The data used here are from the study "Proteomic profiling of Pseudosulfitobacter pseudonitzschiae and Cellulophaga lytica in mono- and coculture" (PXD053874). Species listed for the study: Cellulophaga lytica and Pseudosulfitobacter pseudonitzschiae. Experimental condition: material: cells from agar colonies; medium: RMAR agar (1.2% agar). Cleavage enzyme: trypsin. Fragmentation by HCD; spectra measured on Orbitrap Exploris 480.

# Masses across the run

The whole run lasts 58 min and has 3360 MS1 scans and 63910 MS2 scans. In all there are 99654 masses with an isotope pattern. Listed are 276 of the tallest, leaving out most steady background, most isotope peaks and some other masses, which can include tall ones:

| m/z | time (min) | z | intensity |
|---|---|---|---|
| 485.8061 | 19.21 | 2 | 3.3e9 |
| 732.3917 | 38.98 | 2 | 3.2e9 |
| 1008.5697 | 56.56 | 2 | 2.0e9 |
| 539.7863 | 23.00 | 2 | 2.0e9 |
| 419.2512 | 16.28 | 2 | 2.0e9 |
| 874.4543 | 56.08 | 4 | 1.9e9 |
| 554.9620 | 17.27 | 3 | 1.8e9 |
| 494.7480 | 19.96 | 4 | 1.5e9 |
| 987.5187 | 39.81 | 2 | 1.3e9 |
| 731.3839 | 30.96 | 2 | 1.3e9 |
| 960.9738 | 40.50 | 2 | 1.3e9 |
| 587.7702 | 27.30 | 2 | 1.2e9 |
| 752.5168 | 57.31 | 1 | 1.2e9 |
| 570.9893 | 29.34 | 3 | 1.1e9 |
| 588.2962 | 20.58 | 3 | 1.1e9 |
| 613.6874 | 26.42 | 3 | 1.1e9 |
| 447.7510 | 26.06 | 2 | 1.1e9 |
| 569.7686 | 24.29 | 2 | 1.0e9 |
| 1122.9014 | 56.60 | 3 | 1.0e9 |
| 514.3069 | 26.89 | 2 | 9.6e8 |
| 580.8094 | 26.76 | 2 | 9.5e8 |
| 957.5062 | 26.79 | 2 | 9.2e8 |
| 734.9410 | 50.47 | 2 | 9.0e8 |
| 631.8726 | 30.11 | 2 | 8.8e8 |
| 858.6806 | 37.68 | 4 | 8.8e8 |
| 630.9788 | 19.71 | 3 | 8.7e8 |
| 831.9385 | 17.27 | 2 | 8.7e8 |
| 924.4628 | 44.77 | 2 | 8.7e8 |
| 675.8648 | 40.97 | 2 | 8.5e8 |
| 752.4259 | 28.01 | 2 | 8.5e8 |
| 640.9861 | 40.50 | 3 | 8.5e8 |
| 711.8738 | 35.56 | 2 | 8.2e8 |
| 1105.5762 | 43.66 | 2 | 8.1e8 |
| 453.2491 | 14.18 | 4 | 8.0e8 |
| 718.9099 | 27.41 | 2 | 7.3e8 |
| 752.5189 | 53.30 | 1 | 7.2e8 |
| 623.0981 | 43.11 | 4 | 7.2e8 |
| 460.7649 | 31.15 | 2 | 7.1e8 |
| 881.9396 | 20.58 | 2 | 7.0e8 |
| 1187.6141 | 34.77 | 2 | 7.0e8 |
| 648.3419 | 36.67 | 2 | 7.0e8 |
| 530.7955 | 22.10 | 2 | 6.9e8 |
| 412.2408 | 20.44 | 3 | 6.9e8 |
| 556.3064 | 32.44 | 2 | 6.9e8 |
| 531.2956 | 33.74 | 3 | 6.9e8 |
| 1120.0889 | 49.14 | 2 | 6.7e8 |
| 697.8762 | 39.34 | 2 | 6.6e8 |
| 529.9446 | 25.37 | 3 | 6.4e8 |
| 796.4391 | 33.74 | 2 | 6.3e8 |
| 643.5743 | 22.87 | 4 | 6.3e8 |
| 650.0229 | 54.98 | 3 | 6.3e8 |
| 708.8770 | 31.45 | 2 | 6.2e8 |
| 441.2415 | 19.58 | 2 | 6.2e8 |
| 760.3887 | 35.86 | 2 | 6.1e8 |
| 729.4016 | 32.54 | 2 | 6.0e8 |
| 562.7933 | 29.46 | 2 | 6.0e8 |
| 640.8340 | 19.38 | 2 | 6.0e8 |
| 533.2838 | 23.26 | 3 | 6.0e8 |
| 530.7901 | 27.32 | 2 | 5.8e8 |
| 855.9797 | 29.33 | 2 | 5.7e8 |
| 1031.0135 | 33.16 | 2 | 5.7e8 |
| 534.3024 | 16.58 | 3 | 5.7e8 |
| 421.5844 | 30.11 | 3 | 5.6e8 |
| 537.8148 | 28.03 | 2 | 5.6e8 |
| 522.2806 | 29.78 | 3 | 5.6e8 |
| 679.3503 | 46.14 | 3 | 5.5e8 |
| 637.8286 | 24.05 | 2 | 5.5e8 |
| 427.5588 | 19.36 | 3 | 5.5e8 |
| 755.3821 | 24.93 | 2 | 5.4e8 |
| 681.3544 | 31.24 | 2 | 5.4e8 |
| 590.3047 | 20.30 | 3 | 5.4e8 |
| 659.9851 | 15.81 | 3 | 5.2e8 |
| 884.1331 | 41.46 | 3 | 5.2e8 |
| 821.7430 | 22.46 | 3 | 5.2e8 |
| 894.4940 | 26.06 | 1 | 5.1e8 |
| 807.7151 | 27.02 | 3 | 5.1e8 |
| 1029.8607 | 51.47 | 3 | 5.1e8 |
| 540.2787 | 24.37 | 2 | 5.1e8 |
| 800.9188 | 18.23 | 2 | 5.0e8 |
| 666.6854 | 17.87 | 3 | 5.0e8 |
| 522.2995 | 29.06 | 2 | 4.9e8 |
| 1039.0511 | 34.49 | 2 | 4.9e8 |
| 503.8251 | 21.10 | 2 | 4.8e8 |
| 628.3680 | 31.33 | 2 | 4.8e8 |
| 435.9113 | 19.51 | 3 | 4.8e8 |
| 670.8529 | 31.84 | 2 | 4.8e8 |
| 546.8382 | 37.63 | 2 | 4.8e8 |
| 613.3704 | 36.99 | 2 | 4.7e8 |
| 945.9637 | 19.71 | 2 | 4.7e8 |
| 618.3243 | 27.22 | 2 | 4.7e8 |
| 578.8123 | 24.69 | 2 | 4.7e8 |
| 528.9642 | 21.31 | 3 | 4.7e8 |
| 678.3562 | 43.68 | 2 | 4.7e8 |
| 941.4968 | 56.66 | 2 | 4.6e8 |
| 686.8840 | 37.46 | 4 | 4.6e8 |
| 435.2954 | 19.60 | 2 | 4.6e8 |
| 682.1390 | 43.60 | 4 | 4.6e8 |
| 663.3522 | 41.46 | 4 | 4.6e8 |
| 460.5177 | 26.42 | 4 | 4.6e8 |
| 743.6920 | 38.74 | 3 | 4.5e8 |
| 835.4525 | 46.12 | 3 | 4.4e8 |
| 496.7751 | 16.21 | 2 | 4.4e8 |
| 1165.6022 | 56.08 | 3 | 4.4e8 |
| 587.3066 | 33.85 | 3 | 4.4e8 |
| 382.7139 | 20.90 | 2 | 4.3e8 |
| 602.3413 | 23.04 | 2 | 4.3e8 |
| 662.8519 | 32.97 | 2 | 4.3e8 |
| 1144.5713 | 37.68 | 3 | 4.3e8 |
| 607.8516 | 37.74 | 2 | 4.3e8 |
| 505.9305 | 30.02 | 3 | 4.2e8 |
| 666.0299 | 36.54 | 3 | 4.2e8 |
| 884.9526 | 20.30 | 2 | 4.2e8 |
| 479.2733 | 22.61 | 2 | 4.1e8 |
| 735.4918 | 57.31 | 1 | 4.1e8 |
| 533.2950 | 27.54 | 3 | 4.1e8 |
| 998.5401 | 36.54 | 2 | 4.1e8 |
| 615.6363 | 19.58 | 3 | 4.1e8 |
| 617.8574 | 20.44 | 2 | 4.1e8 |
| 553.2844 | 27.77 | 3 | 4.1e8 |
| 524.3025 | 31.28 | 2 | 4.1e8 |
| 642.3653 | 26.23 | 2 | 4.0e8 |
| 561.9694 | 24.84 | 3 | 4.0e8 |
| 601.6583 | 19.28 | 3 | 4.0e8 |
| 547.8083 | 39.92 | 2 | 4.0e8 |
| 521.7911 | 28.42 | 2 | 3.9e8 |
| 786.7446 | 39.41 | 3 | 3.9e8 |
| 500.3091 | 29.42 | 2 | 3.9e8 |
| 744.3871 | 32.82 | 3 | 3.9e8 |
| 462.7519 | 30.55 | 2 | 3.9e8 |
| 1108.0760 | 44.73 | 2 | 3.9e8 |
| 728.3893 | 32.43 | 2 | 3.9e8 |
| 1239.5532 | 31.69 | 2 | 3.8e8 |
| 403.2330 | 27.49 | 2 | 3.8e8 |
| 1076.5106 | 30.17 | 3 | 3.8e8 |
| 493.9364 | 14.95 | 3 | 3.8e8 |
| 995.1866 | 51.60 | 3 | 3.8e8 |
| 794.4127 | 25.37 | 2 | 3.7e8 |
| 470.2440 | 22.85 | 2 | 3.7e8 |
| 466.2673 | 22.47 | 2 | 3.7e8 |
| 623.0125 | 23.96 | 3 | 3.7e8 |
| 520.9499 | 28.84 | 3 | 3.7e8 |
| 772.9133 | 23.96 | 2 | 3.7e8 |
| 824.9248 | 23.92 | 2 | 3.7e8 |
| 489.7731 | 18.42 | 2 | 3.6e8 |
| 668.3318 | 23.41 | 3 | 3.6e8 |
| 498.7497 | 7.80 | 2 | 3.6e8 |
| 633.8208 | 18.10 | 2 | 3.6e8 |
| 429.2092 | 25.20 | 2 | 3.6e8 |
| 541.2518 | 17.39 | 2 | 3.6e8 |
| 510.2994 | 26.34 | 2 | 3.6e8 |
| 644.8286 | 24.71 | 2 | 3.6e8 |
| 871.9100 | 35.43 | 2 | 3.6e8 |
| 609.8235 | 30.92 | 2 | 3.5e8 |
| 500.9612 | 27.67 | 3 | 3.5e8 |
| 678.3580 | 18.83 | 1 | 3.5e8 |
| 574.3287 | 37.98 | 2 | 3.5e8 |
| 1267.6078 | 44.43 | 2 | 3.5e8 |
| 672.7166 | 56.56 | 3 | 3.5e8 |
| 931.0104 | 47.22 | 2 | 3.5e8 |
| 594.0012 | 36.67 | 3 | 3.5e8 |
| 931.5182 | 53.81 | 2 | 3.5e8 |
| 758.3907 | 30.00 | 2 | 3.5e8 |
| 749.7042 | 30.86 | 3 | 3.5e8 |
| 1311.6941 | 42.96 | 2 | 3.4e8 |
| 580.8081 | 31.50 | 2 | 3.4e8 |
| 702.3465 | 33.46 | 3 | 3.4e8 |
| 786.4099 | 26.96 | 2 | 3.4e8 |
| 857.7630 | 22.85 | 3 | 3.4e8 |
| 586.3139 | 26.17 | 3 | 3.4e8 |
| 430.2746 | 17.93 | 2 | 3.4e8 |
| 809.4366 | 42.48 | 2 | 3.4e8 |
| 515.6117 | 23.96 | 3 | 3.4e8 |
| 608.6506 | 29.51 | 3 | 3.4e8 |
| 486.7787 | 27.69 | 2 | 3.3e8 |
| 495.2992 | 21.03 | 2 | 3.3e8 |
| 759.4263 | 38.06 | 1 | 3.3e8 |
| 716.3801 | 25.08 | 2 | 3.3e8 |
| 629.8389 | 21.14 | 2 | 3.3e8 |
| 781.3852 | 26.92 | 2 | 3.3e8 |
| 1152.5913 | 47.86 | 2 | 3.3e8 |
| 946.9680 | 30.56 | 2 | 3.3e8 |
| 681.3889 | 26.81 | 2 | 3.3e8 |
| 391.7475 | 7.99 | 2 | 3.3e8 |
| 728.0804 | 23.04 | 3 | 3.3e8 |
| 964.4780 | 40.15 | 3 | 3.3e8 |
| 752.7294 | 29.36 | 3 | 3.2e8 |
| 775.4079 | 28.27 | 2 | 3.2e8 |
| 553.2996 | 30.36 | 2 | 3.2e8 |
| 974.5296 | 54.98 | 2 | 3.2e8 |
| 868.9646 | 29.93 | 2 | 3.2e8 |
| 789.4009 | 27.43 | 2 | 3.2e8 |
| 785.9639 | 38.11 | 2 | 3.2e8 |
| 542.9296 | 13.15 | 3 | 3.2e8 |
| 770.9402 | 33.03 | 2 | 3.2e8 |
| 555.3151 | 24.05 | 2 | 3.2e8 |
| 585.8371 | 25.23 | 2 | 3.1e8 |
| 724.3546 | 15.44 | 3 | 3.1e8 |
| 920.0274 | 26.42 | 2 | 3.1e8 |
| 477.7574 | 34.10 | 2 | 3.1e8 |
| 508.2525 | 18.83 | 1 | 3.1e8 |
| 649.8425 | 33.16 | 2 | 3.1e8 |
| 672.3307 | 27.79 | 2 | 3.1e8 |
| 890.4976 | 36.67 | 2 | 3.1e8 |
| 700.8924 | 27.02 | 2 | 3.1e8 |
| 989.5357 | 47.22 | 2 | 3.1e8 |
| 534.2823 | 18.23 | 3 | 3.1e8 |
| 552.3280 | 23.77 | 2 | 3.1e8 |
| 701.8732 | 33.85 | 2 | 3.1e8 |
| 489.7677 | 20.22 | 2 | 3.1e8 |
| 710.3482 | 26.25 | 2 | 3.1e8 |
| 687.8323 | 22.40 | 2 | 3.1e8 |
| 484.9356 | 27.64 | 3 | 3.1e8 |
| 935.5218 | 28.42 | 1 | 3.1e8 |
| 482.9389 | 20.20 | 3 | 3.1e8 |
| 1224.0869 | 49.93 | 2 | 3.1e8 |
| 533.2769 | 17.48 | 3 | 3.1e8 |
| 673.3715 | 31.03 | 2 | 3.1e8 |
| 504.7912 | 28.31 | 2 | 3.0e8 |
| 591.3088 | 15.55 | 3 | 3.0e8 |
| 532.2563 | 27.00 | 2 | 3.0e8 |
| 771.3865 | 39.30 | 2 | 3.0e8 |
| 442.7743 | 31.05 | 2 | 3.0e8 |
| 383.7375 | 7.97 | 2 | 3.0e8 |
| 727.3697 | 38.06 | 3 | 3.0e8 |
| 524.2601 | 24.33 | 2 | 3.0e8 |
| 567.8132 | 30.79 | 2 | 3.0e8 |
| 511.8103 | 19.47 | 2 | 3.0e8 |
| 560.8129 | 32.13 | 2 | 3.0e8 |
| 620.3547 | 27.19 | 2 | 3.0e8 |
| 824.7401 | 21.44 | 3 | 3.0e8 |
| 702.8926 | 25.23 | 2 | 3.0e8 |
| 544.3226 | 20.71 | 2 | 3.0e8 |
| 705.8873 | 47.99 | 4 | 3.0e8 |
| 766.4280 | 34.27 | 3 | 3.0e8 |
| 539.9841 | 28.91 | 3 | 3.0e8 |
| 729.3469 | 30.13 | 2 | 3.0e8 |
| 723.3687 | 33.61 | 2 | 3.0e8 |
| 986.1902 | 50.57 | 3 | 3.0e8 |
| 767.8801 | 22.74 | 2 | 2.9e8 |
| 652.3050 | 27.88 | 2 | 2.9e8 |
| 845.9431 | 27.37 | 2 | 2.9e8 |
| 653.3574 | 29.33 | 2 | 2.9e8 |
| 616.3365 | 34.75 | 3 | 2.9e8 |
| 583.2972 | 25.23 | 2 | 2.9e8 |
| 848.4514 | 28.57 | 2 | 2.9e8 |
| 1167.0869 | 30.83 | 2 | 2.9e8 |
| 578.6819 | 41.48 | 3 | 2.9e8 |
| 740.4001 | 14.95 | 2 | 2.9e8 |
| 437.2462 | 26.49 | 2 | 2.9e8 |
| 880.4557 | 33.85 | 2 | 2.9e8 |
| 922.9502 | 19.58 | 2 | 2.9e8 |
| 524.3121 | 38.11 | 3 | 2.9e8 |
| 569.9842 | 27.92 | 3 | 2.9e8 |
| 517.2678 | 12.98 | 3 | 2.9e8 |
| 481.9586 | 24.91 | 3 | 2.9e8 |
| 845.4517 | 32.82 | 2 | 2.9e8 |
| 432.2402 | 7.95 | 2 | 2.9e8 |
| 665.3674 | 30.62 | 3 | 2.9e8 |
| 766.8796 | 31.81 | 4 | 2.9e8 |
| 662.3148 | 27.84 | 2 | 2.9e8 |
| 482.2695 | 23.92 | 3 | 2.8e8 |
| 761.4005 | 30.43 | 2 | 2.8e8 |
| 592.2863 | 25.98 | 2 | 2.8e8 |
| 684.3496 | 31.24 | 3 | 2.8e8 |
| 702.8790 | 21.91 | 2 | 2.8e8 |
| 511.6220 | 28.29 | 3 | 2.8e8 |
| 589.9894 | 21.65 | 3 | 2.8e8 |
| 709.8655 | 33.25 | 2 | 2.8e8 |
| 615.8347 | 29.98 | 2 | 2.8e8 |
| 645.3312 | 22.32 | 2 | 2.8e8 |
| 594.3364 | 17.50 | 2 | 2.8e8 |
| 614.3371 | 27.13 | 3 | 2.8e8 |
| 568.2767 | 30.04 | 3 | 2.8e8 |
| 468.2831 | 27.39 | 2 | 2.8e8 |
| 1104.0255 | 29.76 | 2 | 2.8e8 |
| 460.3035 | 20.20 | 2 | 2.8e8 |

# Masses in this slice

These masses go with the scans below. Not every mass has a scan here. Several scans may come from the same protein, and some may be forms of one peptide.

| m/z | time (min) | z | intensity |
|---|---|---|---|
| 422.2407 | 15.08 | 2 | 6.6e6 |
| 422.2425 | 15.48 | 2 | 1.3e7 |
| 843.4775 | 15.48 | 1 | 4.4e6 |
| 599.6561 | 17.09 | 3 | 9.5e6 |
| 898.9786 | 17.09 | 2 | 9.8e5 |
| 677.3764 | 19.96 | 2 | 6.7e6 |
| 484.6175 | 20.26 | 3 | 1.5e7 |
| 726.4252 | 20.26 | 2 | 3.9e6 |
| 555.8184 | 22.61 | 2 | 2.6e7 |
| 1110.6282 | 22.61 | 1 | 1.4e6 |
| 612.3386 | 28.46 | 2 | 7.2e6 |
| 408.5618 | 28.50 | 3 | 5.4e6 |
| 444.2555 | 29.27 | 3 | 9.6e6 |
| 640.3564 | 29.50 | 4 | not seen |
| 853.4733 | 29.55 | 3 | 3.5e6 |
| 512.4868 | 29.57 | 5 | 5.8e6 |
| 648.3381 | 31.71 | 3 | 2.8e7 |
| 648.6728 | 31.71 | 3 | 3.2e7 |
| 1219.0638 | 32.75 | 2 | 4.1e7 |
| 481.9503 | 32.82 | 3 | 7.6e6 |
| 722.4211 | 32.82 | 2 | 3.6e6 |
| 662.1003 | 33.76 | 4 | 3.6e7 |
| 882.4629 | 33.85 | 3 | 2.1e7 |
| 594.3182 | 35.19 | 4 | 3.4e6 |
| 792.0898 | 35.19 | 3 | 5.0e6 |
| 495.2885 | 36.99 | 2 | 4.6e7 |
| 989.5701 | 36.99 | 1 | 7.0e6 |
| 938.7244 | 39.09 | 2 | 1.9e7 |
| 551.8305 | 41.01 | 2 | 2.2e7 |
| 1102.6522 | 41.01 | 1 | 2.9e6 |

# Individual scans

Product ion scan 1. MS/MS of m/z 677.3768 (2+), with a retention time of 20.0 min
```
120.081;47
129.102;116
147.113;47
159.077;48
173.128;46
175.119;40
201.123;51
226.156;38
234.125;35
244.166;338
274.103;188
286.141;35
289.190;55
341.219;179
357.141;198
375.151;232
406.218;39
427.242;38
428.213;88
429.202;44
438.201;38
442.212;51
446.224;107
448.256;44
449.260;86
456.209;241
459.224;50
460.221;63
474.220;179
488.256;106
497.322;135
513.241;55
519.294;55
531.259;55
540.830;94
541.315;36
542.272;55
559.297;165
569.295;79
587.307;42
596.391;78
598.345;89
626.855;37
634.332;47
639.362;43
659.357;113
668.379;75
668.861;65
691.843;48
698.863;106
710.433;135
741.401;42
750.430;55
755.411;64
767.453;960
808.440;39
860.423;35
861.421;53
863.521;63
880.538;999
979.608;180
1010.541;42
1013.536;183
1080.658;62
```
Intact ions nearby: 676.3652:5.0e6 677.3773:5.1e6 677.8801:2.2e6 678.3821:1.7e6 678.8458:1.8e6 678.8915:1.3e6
Identified fragments: y1 (147.113); y2 (244.166); y3 (341.219); y4 (497.322); y5 (596.391); y6 (710.433); y7 (767.453); y8 (880.538); y9 (979.608); y10 (1080.658); y10^2 (540.830); y11^2 (598.345); y12^2 (626.855); b2 (159.077); b3 (274.103); b4 (375.151); b5 (474.220); b6 (587.307); b10 (1013.536); y1-H2O (129.102); y2-H2O (226.156); y7-NH3 (750.430); y8-NH3 (863.521); b4-H2O (357.141); b5-H2O (456.209); b6-H2O (569.295); a5 (446.224); prec-H2O^2 (668.379); prec-NH3^2 (668.861); TV-CO internal (173.128); TV internal (201.123); GNVR internal (427.242)
Top hit: TGDTVLGNVRPPK [very high]
Source protein: Transcription termination factor Rho (rho, F0RGE0)

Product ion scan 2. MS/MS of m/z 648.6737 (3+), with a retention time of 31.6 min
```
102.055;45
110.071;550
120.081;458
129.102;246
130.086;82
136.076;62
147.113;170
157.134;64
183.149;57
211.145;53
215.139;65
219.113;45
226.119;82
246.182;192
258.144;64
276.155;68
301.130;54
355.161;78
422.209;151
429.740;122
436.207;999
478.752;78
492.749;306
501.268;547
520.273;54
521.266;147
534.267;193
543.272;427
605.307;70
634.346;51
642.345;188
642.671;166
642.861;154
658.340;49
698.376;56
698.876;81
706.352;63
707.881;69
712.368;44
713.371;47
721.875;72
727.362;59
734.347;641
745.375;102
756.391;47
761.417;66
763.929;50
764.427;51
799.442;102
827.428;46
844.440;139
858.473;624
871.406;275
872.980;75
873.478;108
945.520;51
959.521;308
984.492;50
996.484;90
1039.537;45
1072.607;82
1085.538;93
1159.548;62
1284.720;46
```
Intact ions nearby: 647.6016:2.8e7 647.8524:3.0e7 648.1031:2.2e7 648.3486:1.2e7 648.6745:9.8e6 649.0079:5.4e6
Identified fragments: y1 (147.113); y2 (276.155); y4 (501.268); y6 (761.417); y7 (858.473); y7^2 (429.740); y8 (959.521); y9 (1072.607); b5 (605.307); b6 (734.347); b7 (871.406); b7^2 (436.207); b8 (984.492); b8^2 (492.749); b9 (1085.538); b9^2 (543.272); b12^2 (721.875); y1-H2O (129.102); y1-NH3 (130.086); y2-H2O (258.144); y14-H2O^2 (827.428); b9-H2O^2 (534.267); a6 (706.352); PL-CO internal (183.149); PL internal (211.145); LT internal (215.139); PQ internal (226.119); PQE internal (355.161); PLFPQE internal (712.368); E immonium (102.055); H immonium (110.071); F immonium (120.081); PLFPQE internal M+1 (713.371)
Top hit: DRVSFEHLTPLFPQEK as its M+1 isotope [very high]
Source protein: Transcription termination factor Rho (rho, F0RGE0)

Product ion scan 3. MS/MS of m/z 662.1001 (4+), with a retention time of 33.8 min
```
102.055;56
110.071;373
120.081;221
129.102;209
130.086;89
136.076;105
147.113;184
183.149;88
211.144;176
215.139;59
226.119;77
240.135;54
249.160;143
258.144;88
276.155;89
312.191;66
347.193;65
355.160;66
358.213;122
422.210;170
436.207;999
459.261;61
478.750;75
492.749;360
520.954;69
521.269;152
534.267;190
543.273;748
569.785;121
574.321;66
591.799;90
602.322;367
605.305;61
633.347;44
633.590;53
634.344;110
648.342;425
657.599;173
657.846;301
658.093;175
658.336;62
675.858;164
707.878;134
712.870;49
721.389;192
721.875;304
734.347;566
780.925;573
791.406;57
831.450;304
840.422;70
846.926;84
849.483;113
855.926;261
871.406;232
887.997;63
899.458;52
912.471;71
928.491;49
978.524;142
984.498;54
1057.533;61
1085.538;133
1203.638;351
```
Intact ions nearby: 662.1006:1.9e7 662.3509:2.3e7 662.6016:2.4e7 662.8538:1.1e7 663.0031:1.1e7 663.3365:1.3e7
Identified fragments: y1 (147.113); y2 (276.155); y3 (347.193); y5 (574.321); y6 (721.389); y7 (849.483); y8 (978.524); y10 (1203.638); y10^2 (602.322); y11^2 (675.858); y13^2 (780.925); y13^3 (520.954); y14^2 (831.450); y15^2 (887.997); y21^4 (633.347); b5 (605.305); b6 (734.347); b7 (871.406); b7^2 (436.207); b8 (984.498); b8^2 (492.749); b9 (1085.538); b9^2 (543.273); b10^2 (591.799); b11^2 (648.342); b12^2 (721.875); y1-H2O (129.102); y1-NH3 (130.086); y2-H2O (258.144); b9-H2O^2 (534.267); b12-H2O^2 (712.870); prec-H2O^4 (657.599); prec-NH3^4 (657.846); PL-CO internal (183.149); PL internal (211.144); LT internal (215.139); PQ internal (226.119); LTP internal (312.191); PQE internal (355.160); PLF internal (358.213); TPLF internal (459.261); E immonium (102.055); H immonium (110.071); F immonium (120.081); prec-NH3^4 M+1 (658.093)
Top hit: DRVSFEHLTPLFPQEKFNLAEK [very high]
Source protein: Transcription termination factor Rho (rho, F0RGE0)

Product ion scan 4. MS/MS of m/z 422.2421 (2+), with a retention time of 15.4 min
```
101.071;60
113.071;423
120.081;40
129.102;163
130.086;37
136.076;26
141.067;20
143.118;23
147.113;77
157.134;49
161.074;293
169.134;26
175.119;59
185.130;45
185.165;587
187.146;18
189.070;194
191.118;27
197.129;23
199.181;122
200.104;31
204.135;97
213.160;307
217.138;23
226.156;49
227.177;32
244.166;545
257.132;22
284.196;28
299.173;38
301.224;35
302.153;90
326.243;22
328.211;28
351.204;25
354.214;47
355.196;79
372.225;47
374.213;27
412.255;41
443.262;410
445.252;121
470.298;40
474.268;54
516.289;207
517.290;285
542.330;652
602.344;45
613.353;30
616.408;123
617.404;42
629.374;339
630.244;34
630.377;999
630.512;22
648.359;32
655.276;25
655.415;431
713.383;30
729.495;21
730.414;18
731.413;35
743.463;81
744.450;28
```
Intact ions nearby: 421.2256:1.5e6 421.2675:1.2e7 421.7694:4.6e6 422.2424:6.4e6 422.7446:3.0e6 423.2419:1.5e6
Identified fragments: y1 (147.113); y2 (244.166); y3 (372.225); y4 (443.262); y5 (542.330); y6 (655.415); y6^2 (328.211); b2 (189.070); b3 (302.153); y1-H2O (129.102); y1-NH3 (130.086); y2-H2O (226.156); y3-H2O (354.214); y3-NH3 (355.196); a2 (161.074); IVA internal (284.196); VAQ internal (299.173); IVAQ internal (412.255); Q immonium (101.071)
Top hit: GMIVAQPK [very high]
Source protein: Transcription termination factor Rho (rho, F0RGE0)
Likely interfering peptide: VILAAQAR, 2+, precursor 421.27. Ions: y1 (175.119); b2 (213.160); b3 (326.243); y3 (374.213); y4 (445.252); y5 (516.289); y6 (629.374)

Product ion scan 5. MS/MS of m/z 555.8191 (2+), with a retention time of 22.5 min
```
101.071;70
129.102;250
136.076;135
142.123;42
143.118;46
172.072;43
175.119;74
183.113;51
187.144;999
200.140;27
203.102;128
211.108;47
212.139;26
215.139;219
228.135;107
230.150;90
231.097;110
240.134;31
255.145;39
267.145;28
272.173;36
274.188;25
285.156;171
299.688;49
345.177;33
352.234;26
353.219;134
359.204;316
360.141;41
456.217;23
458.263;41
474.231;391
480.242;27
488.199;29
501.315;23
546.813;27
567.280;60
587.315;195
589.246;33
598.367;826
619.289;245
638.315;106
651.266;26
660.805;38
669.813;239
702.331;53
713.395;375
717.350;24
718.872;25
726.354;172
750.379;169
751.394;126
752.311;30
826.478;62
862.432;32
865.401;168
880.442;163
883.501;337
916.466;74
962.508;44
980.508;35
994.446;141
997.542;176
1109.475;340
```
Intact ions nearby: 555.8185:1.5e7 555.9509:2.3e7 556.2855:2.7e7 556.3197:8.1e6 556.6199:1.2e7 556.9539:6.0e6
Identified fragments: y1 (175.119); y2 (274.188); y4 (501.315); y5 (598.367); y5^2 (299.688); y6 (713.395); y7 (826.478); y8 (883.501); y9 (997.542); b2 (228.135); b3 (285.156); y9-NH3 (980.508); b2-NH3 (211.108); b3-H2O (267.145); a2 (200.140); prec-H2O^2 (546.813); Q immonium (101.071)
Top hit: INGIDPQVVR [very high]
Source protein: Transcription termination factor Rho (rho, F0RGE0)
Likely interfering peptide: TIITKDEDYIDSPR, 3+, precursor 555.95. Ions: b2 (215.139); y2 (272.173); y3 (359.204); y4 (474.231); y5 (587.315); y6 (750.379); y7 (865.401); b8 (916.466); y8 (994.446); y9 (1109.475)

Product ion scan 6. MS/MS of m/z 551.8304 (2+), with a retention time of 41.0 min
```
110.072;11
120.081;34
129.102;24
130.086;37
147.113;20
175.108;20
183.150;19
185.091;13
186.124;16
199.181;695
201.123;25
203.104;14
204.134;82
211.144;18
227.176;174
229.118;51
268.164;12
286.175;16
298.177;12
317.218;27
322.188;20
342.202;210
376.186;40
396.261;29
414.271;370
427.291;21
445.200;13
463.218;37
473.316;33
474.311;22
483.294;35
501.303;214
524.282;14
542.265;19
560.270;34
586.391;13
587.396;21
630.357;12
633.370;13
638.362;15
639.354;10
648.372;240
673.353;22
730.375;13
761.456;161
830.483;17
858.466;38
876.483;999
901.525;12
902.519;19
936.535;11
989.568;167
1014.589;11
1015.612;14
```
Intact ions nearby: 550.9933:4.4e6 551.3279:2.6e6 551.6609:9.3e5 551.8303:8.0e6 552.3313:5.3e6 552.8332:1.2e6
Identified fragments: y1 (147.113); y2 (204.134); y3 (317.218); y4 (414.271); y5 (501.303); y6 (648.372); y7 (761.456); y8 (876.483); y9 (989.568); b2 (227.176); b3 (342.202); y1-H2O (129.102); y1-NH3 (130.086); y2-H2O (186.124); y4-H2O (396.261); y5-H2O (483.294); y6-H2O (630.357); y8-H2O (858.466); a2 (199.181); PI-CO internal (183.150); SP internal (185.091); ID-CO internal (201.123); PI internal (211.144); ID internal (229.118); PIG internal (268.164); SPI internal (298.177); DLF internal (376.186); DLFS internal (463.218); F immonium (120.081)
Top hit: IIDLFSPIGK [very high]
Source protein: Transcription termination factor Rho (rho, F0RGE0)

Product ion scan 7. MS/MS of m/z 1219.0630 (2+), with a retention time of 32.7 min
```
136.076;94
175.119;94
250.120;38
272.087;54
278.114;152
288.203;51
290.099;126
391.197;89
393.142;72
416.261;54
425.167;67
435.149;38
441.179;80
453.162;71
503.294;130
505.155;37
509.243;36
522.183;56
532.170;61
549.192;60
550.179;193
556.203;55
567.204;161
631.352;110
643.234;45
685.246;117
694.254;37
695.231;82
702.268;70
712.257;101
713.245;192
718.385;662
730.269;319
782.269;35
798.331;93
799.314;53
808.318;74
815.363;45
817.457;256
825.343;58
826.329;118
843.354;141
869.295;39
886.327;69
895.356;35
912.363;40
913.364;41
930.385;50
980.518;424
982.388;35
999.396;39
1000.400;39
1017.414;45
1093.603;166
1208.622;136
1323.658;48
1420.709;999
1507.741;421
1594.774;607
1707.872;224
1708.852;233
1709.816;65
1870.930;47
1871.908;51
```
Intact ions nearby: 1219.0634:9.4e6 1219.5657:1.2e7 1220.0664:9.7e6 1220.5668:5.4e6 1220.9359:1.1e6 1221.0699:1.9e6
Identified fragments: y1 (175.119); y2 (288.203); y3 (416.261); y4 (503.294); y5 (631.352); y6 (718.385); y7 (817.457); y8 (980.518); y9 (1093.603); y10 (1208.622); y11 (1323.658); y12 (1420.709); y13 (1507.741); y14 (1594.774); y16 (1870.930); b3 (290.099); b4 (453.162); b5 (567.204); b6 (730.269); b7 (843.354); b8 (930.385); b9 (1017.414); b3-H2O (272.087); b4-H2O (435.149); b5-H2O (549.192); b5-NH3 (550.179); b6-H2O (712.257); b6-NH3 (713.245); b7-H2O (825.343); b7-NH3 (826.329); b8-NH3 (913.364); b9-NH3 (1000.400); a4 (425.167); a7 (815.363); YN-CO internal (250.120); YN internal (278.114); NYL internal (391.197); DYN internal (393.142); YNY internal (441.179); DYNY internal (556.203); Y immonium (136.076)
Top hit: SSDYNYLSSPDDIYVSQSQIR [very high]
Source protein: Transcription termination factor Rho (rho, F0RGE0)

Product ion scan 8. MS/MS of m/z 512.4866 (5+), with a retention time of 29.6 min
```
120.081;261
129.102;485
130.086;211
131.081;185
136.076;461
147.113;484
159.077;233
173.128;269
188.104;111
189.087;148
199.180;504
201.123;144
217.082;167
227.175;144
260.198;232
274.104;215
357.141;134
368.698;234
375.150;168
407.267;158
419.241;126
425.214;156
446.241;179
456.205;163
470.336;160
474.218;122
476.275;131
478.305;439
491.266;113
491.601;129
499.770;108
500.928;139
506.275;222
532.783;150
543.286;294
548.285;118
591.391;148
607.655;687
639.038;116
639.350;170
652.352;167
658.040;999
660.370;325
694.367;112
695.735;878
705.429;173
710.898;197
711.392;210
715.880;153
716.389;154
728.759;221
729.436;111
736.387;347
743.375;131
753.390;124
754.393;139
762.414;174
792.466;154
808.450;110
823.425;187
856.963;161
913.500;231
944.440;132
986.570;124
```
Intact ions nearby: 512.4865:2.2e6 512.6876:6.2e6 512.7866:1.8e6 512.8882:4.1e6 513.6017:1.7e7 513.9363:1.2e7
Compared with scan 1, the neutral mass is about 1204.66 Da heavier. The peaks in common include scan 1's b2, b3, b4, b5 and y1.
Identified fragments: y1 (147.113); y2 (260.198); y4 (470.336); y16^3 (639.038); y17^3 (658.040); y18^3 (695.735); y19^3 (728.759); b2 (159.077); b3 (274.104); b4 (375.150); b5 (474.218); y1-H2O (129.102); y1-NH3 (130.086); b4-H2O (357.141); b5-H2O (456.205); a2 (131.081); F immonium (120.081); Y immonium (136.076)
Top hit: TGDTVLGNVRPPKEGEKYFPLIK [high]
Source protein: Transcription termination factor Rho (rho, F0RGE0)

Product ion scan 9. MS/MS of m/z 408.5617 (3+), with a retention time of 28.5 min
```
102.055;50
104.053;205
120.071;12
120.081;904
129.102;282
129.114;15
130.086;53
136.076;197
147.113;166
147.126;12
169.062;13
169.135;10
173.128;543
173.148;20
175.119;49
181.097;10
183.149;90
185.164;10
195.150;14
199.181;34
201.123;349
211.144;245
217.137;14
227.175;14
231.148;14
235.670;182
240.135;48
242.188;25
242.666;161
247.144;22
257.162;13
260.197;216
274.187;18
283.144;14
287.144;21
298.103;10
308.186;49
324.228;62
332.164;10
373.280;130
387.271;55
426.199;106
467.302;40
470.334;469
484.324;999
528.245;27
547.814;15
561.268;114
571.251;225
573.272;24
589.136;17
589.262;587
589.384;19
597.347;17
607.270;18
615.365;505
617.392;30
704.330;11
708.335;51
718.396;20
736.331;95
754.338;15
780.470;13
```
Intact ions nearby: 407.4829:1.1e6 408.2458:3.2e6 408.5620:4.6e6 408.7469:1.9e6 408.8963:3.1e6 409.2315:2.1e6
Relative to scan 8, this peptide measures about 1334.73 Da lighter. Shared peaks include scan 8's y1, y2 and y4.
Identified fragments: y1 (147.113); y2 (260.197); y3 (373.280); y4 (470.334); y4^2 (235.670); y6 (780.470); y9^2 (547.814); b5 (607.270); b6 (754.338); b7^2 (426.199); y1-H2O (129.102); y1-NH3 (130.086); y2-H2O (242.188); b2-H2O (169.062); b3-H2O (298.103); b5-H2O (589.262); b6-H2O (736.331); a1 (102.055); PL-CO internal (183.149); LI-CO internal (199.181); PL internal (211.144); LI internal (227.175); PLI internal (324.228); F immonium (120.081); Y immonium (136.076)
Top hit: EGEKYFPLIK [very high]
Source protein: Transcription termination factor Rho (rho, F0RGE0)

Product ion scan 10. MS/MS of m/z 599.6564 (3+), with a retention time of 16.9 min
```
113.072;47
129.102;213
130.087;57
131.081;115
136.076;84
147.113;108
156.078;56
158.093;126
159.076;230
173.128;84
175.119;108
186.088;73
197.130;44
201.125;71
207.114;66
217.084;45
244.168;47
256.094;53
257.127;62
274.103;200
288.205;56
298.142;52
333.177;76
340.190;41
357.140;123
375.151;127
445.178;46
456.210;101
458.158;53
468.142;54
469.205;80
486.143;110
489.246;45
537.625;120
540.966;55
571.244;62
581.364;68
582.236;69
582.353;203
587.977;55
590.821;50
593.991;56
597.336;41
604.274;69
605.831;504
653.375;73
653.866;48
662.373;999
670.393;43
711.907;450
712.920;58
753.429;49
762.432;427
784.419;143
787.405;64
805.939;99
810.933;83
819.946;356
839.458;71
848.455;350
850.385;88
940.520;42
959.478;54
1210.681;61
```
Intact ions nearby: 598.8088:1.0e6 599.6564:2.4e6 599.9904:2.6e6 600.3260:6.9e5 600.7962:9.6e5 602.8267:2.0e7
Relative to scan 1, the neutral mass is about 443.21 Da heavier. Recurring here: that scan's b2, b3, b4 and y1. Shifted by that mass, divided by the ion's charge: scan 1's y3 to 784.419 (y7 here), y4 to 940.520 (y8 here), y10^2 to 762.432 (y14^2 here), y11^2 to 819.946 (y15^2 here), y12^2 to 848.455 (y16^2 here).
Identified fragments: y1 (147.113); y3 (333.177); y7 (784.419); y8 (940.520); y11^2 (605.831); y12^2 (662.373); y13^2 (711.907); y14^2 (762.432); y15^2 (819.946); y16^2 (848.455); b2 (159.076); b3 (274.103); b4 (375.151); y1-H2O (129.102); y1-NH3 (130.087); y12-NH3^2 (653.866); y14-H2O^2 (753.429); y15-H2O^2 (810.933); y16-H2O^2 (839.458); b3-H2O (256.094); b4-H2O (357.140); b5-H2O (456.210); a2 (131.081); TV-CO internal (173.128); TV internal (201.125); DT internal (217.084)
Top hit: TGDTVLGNVRPPKEGEK [very high]
Source protein: Transcription termination factor Rho (rho, F0RGE0)

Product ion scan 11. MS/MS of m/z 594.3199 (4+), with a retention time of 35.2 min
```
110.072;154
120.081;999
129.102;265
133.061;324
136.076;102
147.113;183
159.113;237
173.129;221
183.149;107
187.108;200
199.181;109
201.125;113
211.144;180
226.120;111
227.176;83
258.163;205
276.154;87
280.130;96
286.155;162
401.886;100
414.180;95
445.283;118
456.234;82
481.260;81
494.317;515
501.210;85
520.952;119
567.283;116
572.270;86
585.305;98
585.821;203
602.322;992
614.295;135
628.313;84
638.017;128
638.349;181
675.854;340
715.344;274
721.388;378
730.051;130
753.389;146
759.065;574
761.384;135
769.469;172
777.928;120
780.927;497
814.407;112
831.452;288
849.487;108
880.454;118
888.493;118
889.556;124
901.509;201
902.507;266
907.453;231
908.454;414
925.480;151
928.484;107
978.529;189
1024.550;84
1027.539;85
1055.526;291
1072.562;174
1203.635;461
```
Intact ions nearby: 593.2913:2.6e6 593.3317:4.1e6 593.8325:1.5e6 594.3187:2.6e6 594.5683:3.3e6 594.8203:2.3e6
Compared with scan 3, the neutral mass is about 271.12 Da lighter. Recurring here: scan 3's y7, y8, y10, y10^2, y11^2, y13^2, y13^3 and y14^2. Moved by the same mass, divided by the ion's charge: that scan's b9 to 814.407 (b7 here), b10^2 to 456.234 (b8^2 here).
Identified fragments: y1 (147.113); y2 (276.154); y6 (721.388); y7 (849.487); y8 (978.529); y10 (1203.635); y10^2 (602.322); y10^3 (401.886); y11^2 (675.854); y13^2 (780.927); y13^3 (520.952); y14^2 (831.452); y16^3 (638.017); y18^3 (730.051); y19^3 (759.065); b2 (187.108); b7 (814.407); b8^2 (456.234); b9 (1024.550); y1-H2O (129.102); y8-NH3^2 (481.260); a2 (159.113); PL-CO internal (183.149); PL internal (211.144); PQ internal (226.120); FEH internal (414.180); SFEH internal (501.210); H immonium (110.072); F immonium (120.081); y16^3 M+1 (638.349)
Top hit: VSFEHLTPLFPQEKFNLAEK [very high]
Source protein: Transcription termination factor Rho (rho, F0RGE0)

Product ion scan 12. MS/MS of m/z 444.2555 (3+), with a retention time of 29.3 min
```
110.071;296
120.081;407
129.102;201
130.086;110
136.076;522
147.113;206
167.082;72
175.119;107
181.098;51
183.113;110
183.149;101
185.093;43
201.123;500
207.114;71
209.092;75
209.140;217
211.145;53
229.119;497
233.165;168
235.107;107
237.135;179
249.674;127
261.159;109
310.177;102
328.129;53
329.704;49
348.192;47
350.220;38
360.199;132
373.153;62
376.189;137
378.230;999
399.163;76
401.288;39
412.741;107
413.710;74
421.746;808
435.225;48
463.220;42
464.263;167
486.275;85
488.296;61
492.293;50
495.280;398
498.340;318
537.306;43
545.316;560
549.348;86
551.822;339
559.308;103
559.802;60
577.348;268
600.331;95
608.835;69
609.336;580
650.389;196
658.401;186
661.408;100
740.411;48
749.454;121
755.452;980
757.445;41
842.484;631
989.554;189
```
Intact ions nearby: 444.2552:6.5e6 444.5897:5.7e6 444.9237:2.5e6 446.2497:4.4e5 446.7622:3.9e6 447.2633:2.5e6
Identified fragments: y1 (175.119); y3 (360.199); y4 (488.296); y5 (545.316); y6 (658.401); y6^2 (329.704); y7 (755.452); y7^2 (378.230); y8 (842.484); y8^2 (421.746); y9 (989.554); y9^2 (495.280); y10^2 (551.822); y11^2 (609.336); b2 (229.119); y8-H2O^2 (412.741); y11-H2O^2 (600.331); a2 (201.123); SP-H2O internal (167.082); PI-CO internal (183.149); SP internal (185.093); FS-CO internal (207.114); PI internal (211.145); LF-CO internal (233.165); FS internal (235.107); LF internal (261.159); LFS internal (348.192); DLF internal (376.189); DLFS internal (463.220); F immonium (120.081)
Top hit: IDLFSPIGKGQR [very high]
Source protein: Transcription termination factor Rho (rho, F0RGE0)

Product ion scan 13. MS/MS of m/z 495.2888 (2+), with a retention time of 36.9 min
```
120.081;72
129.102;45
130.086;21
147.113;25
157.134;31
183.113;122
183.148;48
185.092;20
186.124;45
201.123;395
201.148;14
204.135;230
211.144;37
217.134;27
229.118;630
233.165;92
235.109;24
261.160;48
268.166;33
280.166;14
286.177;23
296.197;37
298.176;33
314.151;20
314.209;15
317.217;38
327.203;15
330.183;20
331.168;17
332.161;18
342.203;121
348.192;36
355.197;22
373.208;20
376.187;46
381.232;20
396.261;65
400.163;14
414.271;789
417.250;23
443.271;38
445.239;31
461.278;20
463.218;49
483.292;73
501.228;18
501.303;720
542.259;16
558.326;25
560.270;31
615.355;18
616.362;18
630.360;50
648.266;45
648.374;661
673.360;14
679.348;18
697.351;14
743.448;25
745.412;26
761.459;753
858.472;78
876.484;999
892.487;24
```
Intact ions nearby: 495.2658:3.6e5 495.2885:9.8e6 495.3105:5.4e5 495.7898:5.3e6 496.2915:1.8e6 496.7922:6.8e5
Relative to scan 6, this peptide measures about 113.08 Da lighter. The peaks in common include scan 6's y1, y2, y3, y4, y5, y6, y7 and y8. Shifted by that mass: that scan's b3 to 229.118 (b2 here).
Identified fragments: y1 (147.113); y2 (204.135); y3 (317.217); y4 (414.271); y5 (501.303); y6 (648.374); y7 (761.459); y7^2 (381.232); y8 (876.484); b2 (229.118); b3 (342.203); b6 (673.360); y1-H2O (129.102); y1-NH3 (130.086); y2-H2O (186.124); y4-H2O (396.261); y5-H2O (483.292); y6-H2O (630.360); y7-H2O (743.448); y8-H2O (858.472); a2 (201.123); a3 (314.209); PI-CO internal (183.148); SP internal (185.092); PI internal (211.144); LF-CO internal (233.165); FS internal (235.109); LF internal (261.160); PIG internal (268.166); SPI-H2O internal (280.166); SPI internal (298.176); FSP-H2O internal (314.151); LFS-H2O internal (330.183); FSP internal (332.161); LFS internal (348.192); SPIG internal (355.197); DLF internal (376.187); DLFS internal (463.218); F immonium (120.081)
Top hit: IDLFSPIGK [very high]
Source protein: Transcription termination factor Rho (rho, F0RGE0)

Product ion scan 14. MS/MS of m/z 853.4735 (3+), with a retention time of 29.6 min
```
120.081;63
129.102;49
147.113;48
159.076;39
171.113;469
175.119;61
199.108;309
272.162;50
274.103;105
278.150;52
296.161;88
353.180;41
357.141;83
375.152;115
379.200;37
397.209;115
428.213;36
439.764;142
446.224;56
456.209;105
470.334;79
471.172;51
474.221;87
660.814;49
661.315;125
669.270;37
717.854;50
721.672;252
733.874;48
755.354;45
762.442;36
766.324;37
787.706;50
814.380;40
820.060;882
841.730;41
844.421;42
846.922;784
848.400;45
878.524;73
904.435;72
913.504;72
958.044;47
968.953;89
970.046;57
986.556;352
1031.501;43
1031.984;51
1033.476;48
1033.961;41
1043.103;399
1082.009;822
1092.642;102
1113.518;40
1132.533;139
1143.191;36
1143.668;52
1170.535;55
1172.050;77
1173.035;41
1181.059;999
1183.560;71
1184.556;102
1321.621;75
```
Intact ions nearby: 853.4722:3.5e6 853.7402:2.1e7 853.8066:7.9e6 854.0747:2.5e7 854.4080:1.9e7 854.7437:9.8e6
Same neutral mass as scan 8, in a different charge state and at about the same time. Recurring here: scan 8's b2, b3, b4, b5, y1 and y4.
Identified fragments: y1 (147.113); y4 (470.334); y16^2 (958.044); y17^2 (986.556); y18^2 (1043.103); y19^2 (1092.642); y20^3 (762.442); b2 (159.076); b3 (274.103); b4 (375.152); b5 (474.221); y1-H2O (129.102); b4-H2O (357.141); b5-H2O (456.209); a5 (446.224); F immonium (120.081)
Top hit: TGDTVLGNVRPPKEGEKYFPLIK [high]
Source protein: Transcription termination factor Rho (rho, F0RGE0)

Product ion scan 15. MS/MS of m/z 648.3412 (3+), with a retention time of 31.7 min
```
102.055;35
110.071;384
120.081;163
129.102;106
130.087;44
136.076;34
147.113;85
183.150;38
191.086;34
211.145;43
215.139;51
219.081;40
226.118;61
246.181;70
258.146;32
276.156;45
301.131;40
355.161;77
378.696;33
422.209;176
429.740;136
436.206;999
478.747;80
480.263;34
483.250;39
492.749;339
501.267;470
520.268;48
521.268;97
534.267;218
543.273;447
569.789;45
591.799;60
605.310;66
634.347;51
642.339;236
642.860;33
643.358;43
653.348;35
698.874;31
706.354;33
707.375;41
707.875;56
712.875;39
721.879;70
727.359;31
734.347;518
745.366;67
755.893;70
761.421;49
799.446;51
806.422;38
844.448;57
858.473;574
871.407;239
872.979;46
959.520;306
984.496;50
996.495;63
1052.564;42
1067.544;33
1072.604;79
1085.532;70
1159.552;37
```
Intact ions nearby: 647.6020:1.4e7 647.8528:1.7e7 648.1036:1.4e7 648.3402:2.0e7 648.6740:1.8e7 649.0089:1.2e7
Against scan 3, the neutral mass is about 702.37 Da lighter. Recurring here: that scan's b8, b8^2, b9, b9^2, b10^2, b12^2, y1 and y2. Shifted by that mass, divided by the ion's charge: that scan's y10 to 501.267 (y4 here), y13^2 to 429.740 (y7^2 here), y14^2 to 480.263 (y8^2 here).
Identified fragments: y1 (147.113); y2 (276.156); y4 (501.267); y6 (761.421); y7 (858.473); y7^2 (429.740); y8 (959.520); y8^2 (480.263); y9 (1072.604); b5 (605.310); b6 (734.347); b7 (871.407); b7^2 (436.206); b8 (984.496); b8^2 (492.749); b9 (1085.532); b9^2 (543.273); b10^2 (591.799); b12^2 (721.879); y1-H2O (129.102); y1-NH3 (130.087); y2-H2O (258.146); b9-H2O^2 (534.267); b12-H2O^2 (712.875); a6 (706.354); prec-H2O^3 (642.339); PL-CO internal (183.150); PL internal (211.145); LT internal (215.139); PQ internal (226.118); PQE internal (355.161); E immonium (102.055); H immonium (110.071); F immonium (120.081)
Top hit: DRVSFEHLTPLFPQEK [very high]
Source protein: Transcription termination factor Rho (rho, F0RGE0)

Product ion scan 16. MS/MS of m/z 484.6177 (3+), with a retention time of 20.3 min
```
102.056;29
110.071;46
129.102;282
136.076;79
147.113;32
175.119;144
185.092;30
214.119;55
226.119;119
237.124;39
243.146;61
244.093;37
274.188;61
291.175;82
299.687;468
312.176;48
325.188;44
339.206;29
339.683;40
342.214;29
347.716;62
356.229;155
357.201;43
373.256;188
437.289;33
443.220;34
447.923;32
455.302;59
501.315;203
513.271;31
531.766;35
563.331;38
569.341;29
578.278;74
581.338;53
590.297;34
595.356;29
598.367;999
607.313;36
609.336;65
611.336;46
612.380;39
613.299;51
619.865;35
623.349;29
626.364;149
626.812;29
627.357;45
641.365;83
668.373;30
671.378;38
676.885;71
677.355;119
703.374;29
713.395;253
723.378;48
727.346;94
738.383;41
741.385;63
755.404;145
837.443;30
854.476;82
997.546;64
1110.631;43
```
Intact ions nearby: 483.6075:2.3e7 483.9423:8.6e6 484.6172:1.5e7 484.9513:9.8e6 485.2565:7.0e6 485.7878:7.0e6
Compared with scan 5, the neutral mass is about 341.21 Da heavier. The peaks in common include scan 5's y1, y2, y4, y5, y5^2, y6 and y9. Moved by the same mass: scan 5's b2 to 569.341 (b5 here), b3 to 626.364 (b6 here).
Identified fragments: y1 (175.119); y2 (274.188); y3 (373.256); y4 (501.315); y5 (598.367); y5^2 (299.687); y6 (713.395); y6^2 (357.201); y9 (997.546); y10 (1110.631); y11^2 (619.865); y12^2 (676.885); b2 (214.119); b3 (342.214); b4 (455.302); b5 (569.341); b6 (626.364); b8 (854.476); y3-NH3 (356.229); y5-NH3 (581.338); y5-NH3^2 (291.175); y12-NH3^2 (668.373); b3-NH3 (325.188); b4-H2O (437.289); b6-NH3 (609.336); b8-NH3 (837.443); PQ internal (226.119); NK internal (243.146)
Top hit: VNKINGIDPQVVR [very high]
Source protein: Transcription termination factor Rho (rho, F0RGE0)

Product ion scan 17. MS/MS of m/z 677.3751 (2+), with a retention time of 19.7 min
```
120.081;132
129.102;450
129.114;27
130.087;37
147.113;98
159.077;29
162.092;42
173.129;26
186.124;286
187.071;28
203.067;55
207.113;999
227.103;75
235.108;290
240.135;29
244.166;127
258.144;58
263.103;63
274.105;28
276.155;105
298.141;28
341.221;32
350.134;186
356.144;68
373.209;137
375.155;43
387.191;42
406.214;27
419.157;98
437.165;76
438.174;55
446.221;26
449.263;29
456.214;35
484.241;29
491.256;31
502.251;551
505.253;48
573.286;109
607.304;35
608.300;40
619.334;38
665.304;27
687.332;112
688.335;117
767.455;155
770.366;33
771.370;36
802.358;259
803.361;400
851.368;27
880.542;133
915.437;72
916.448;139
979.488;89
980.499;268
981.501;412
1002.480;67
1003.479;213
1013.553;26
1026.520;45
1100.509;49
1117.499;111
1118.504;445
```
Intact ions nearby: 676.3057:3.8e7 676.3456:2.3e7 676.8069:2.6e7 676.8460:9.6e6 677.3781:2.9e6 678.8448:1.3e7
Same precursor as scan 1 and at about the same time. The peaks in common include scan 1's b3, b4, b10, y1, y2, y3, y7 and y8.
Identified fragments: y1 (147.113); y2 (244.166); y3 (341.221); y7 (767.455); y8 (880.542); b2 (159.077); b3 (274.105); b4 (375.155); b10 (1013.553); y1-H2O (129.102); y1-NH3 (130.087); b5-H2O (456.214); R immonium (129.114)
Top hit: TGDTVLGNVRPPK [high]
Source protein: Transcription termination factor Rho (rho, F0RGE0)

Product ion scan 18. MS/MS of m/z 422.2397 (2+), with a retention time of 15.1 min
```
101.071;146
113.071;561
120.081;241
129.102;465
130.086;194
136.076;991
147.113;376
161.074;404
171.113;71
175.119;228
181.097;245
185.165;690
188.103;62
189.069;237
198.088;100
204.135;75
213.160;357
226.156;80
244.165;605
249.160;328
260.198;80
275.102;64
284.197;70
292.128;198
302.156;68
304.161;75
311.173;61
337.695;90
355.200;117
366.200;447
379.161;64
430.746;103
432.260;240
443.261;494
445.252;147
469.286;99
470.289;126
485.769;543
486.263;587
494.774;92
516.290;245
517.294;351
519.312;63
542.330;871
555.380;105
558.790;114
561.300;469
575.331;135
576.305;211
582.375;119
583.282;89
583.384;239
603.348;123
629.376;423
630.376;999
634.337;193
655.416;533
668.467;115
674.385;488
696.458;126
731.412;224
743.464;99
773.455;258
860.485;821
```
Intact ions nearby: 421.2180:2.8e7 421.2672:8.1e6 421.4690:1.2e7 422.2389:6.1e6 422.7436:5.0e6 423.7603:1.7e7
Same precursor as scan 4 and at about the same time. The peaks in common include scan 4's b2, b3, y1, y2, y4, y5 and y6.
Identified fragments: y1 (147.113); y2 (244.165); y4 (443.261); y5 (542.330); y6 (655.416); b2 (189.069); b3 (302.156); y1-H2O (129.102); y1-NH3 (130.086); y2-H2O (226.156); y3-NH3 (355.200); a2 (161.074); IVA internal (284.197); Q immonium (101.071)
Top hit: GMIVAQPK [high]
Source protein: Transcription termination factor Rho (rho, F0RGE0)

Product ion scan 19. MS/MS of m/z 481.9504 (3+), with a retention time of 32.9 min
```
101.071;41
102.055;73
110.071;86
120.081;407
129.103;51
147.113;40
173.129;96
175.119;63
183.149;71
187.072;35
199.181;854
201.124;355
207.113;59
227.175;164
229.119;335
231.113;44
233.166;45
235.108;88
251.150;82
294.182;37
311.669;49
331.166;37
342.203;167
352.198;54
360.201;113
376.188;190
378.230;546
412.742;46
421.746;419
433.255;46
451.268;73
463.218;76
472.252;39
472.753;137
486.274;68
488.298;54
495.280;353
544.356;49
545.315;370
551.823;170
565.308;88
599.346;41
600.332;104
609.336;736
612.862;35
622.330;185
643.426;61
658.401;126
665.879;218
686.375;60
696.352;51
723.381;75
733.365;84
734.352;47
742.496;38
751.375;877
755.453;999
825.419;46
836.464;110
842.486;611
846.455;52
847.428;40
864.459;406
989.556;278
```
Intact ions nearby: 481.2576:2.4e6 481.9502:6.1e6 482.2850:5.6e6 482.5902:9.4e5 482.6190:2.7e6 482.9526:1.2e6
Compared with scan 12, the neutral mass is about 113.08 Da heavier. Recurring here: that scan's y7, y7^2, y8, y8^2, y9, y9^2, y10^2 and y11^2. Shifted by that mass: that scan's b2 to 342.203 (b3 here).
Identified fragments: y1 (175.119); y3 (360.201); y4 (488.298); y5 (545.315); y6 (658.401); y7 (755.453); y7^2 (378.230); y8 (842.486); y8^2 (421.746); y9 (989.556); y9^2 (495.280); y10^2 (551.823); y11^2 (609.336); y12^2 (665.879); b2 (227.175); b3 (342.203); y8-H2O^2 (412.742); y9-H2O^2 (486.274); y11-H2O^2 (600.332); a2 (199.181); ID-CO internal (201.124); FS-CO internal (207.113); ID internal (229.119); FS internal (235.108); DLF internal (376.188); DLFS internal (463.218); Q immonium (101.071); F immonium (120.081)
Top hit: IIDLFSPIGKGQR [very high]
Source protein: Transcription termination factor Rho (rho, F0RGE0)

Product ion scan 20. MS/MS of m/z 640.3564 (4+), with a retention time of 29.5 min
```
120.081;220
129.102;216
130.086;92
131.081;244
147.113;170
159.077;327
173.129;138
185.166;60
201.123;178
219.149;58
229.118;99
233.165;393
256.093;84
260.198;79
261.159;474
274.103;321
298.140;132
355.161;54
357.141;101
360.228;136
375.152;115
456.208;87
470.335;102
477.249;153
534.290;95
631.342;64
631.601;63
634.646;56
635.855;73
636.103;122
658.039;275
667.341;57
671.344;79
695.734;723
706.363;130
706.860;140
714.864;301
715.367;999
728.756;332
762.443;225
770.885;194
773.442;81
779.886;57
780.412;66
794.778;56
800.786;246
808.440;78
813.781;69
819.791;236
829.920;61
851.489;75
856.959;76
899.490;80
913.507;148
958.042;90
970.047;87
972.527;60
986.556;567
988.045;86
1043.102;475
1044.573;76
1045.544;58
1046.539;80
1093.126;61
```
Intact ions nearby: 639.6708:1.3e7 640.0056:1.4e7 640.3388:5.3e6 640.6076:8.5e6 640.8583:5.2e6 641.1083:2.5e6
Same neutral mass as scan 8, at another charge and at about the same time. Shared peaks include scan 8's b3, b4, y1, y2, y4, y17^3, y18^3 and y19^3.
Identified fragments: y1 (147.113); y2 (260.198); y4 (470.335); y13^2 (773.442); y14^2 (851.489); y16^2 (958.042); y17^2 (986.556); y17^3 (658.039); y18^2 (1043.102); y18^3 (695.734); y19^3 (728.756); y20^3 (762.443); y21^3 (800.786); y22^3 (819.791); b2 (159.077); b3 (274.103); b4 (375.152); y1-H2O (129.102); y1-NH3 (130.086); b3-H2O (256.093); b4-H2O (357.141); b5-H2O (456.208); a2 (131.081); prec-H2O^4 (635.855); prec-NH3^4 (636.103); TV-CO internal (173.129); TV internal (201.123); F immonium (120.081)
Top hit: TGDTVLGNVRPPKEGEKYFPLIK [very high]
Source protein: Transcription termination factor Rho (rho, F0RGE0)

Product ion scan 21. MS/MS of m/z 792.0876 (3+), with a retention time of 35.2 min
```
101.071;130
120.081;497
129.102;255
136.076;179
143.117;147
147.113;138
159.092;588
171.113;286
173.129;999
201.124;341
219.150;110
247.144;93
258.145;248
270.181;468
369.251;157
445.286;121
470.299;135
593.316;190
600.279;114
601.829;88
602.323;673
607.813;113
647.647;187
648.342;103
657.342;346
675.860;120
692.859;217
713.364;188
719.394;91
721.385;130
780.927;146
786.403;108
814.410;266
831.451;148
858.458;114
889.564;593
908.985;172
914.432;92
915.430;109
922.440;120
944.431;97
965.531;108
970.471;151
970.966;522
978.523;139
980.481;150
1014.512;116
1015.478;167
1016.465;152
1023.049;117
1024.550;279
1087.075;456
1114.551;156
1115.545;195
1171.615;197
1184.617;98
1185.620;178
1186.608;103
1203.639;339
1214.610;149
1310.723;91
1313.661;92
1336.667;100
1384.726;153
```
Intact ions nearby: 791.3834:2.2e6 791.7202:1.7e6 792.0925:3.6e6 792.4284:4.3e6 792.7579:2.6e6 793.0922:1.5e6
The same neutral mass as scan 11, at another charge and at about the same time. Recurring here: that scan's y1, y6, y8, y10, y10^2, y11^2, y13^2 and y14^2.
Identified fragments: y1 (147.113); y6 (721.385); y8 (978.523); y10 (1203.639); y10^2 (602.323); y11^2 (675.860); y13^2 (780.927); y14^2 (831.451); b5 (600.279); b6 (713.364); b7 (814.410); b9 (1024.550); b10 (1171.615); y1-H2O (129.102); y2-H2O (258.145); y10-H2O (1185.620); y10-NH3 (1186.608); y10-H2O^2 (593.316); prec-NH3^3 (786.403); Q immonium (101.071); F immonium (120.081)
Top hit: VSFEHLTPLFPQEKFNLAEK [high]
Source protein: Transcription termination factor Rho (rho, F0RGE0)

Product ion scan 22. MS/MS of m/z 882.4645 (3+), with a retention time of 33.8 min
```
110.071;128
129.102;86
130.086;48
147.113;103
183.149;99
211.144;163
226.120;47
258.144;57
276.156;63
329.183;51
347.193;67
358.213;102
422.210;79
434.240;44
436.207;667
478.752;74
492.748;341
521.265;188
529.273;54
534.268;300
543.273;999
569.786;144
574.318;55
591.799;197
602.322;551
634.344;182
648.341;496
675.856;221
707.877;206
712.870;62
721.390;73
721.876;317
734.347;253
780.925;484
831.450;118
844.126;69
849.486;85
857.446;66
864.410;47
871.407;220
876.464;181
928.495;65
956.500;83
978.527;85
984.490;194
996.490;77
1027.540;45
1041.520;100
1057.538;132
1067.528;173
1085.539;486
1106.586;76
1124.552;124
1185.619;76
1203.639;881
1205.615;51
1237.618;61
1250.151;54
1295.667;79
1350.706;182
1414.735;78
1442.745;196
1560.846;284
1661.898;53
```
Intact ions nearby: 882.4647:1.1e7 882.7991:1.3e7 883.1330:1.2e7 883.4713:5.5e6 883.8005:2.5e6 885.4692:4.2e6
The same neutral mass as scan 3, in a different charge state and at about the same time. The peaks in common include scan 3's y6, y7, y8, y10, y10^2, y11^2, y13^2 and y14^2.
Identified fragments: y1 (147.113); y2 (276.156); y3 (347.193); y5 (574.318); y6 (721.390); y7 (849.486); y8 (978.527); y9 (1106.586); y10 (1203.639); y10^2 (602.322); y11 (1350.706); y11^2 (675.856); y13 (1560.846); y13^2 (780.925); y14 (1661.898); y14^2 (831.450); y21^3 (844.126); b6 (734.347); b7 (871.407); b7^2 (436.207); b8 (984.490); b8^2 (492.748); b9 (1085.539); b9^2 (543.273); b10^2 (591.799); b11 (1295.667); b11^2 (648.341); b12 (1442.745); b12^2 (721.876); b20^2 (1185.619); y1-H2O (129.102); y1-NH3 (130.086); y2-H2O (258.144); y3-H2O (329.183); b9-H2O (1067.528); b9-H2O^2 (534.268); b12-H2O^2 (712.870); a8 (956.500); a9 (1057.538); prec-H2O^3 (876.464); PL-CO internal (183.149); PL internal (211.144); PQ internal (226.120); PLF internal (358.213); H immonium (110.071)
Top hit: DRVSFEHLTPLFPQEKFNLAEK [very high]
Source protein: Transcription termination factor Rho (rho, F0RGE0)

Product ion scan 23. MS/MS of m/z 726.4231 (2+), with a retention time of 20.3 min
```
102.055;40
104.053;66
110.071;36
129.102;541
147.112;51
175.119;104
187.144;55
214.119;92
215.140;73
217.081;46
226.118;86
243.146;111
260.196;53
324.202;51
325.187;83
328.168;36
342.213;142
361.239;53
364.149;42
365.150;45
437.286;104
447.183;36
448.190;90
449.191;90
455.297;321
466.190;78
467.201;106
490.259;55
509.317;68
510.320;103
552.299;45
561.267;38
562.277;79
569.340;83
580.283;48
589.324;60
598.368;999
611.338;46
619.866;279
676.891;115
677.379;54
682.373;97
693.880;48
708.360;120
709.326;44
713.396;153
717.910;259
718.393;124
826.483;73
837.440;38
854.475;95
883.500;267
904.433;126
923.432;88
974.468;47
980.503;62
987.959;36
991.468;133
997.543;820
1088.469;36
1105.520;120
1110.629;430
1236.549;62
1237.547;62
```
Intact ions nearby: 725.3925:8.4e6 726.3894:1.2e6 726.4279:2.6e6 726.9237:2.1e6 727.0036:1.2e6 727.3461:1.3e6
Same neutral mass as scan 16, in a different charge state and at about the same time. The peaks in common include scan 16's b8, y1, y5, y6, y9, y10, y11^2 and y12^2.
Identified fragments: y1 (175.119); y5 (598.368); y6 (713.396); y7 (826.483); y8 (883.500); y9 (997.543); y10 (1110.629); y11^2 (619.866); y12^2 (676.891); b2 (214.119); b3 (342.213); b4 (455.297); b5 (569.340); b8 (854.475); b3-H2O (324.202); b3-NH3 (325.187); b4-H2O (437.286); prec-NH3^2 (717.910); PQ internal (226.118); NK internal (243.146)
Top hit: VNKINGIDPQVVR [very high]
Source protein: Transcription termination factor Rho (rho, F0RGE0)

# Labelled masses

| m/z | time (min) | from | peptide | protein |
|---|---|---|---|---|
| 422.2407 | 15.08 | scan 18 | GMIVAQPK | rho |
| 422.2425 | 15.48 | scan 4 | GMIVAQPK | rho |
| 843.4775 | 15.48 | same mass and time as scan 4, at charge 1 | GMIVAQPK | rho |
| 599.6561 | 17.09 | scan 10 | TGDTVLGNVRPPKEGEK | rho |
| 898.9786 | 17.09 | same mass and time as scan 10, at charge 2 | TGDTVLGNVRPPKEGEK | rho |
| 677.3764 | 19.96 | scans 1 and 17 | TGDTVLGNVRPPK | rho |
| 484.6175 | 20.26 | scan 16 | VNKINGIDPQVVR | rho |
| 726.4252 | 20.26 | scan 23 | VNKINGIDPQVVR | rho |
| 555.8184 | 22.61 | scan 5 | INGIDPQVVR | rho |
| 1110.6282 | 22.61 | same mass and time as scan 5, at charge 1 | INGIDPQVVR | rho |
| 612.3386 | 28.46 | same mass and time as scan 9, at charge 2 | EGEKYFPLIK | rho |
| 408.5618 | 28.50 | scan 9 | EGEKYFPLIK | rho |
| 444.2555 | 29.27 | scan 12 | IDLFSPIGKGQR | rho |
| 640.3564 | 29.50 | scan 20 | TGDTVLGNVRPPKEGEKYFPLIK | rho |
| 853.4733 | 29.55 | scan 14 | TGDTVLGNVRPPKEGEKYFPLIK | rho |
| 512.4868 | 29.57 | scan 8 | TGDTVLGNVRPPKEGEKYFPLIK | rho |
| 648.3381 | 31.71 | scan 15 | DRVSFEHLTPLFPQEK | rho |
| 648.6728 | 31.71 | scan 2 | DRVSFEHLTPLFPQEK as its M+1 isotope | rho |
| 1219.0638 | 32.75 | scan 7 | SSDYNYLSSPDDIYVSQSQIR | rho |
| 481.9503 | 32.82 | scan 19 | IIDLFSPIGKGQR | rho |
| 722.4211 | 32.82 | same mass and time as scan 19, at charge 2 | IIDLFSPIGKGQR | rho |
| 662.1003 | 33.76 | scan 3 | DRVSFEHLTPLFPQEKFNLAEK | rho |
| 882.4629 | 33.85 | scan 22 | DRVSFEHLTPLFPQEKFNLAEK | rho |
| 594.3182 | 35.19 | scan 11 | VSFEHLTPLFPQEKFNLAEK | rho |
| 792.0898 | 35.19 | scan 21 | VSFEHLTPLFPQEKFNLAEK | rho |
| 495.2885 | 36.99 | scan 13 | IDLFSPIGK | rho |
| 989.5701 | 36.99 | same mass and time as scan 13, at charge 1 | IDLFSPIGK | rho |
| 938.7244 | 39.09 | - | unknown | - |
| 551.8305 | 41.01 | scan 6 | IIDLFSPIGK | rho |
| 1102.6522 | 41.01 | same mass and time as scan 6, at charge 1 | IIDLFSPIGK | rho |

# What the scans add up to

- Scans 1, 2, 3, 4, 5, 6, 7, 8, 9, 10, 11, 12, 13, 14, 15, 16, 17, 18, 19, 20, 21, 22 and 23: 15 peptides of Transcription termination factor Rho (rho, F0RGE0). These scans cover residues 204-224, 230-287 and 295-315 of its 552 residues.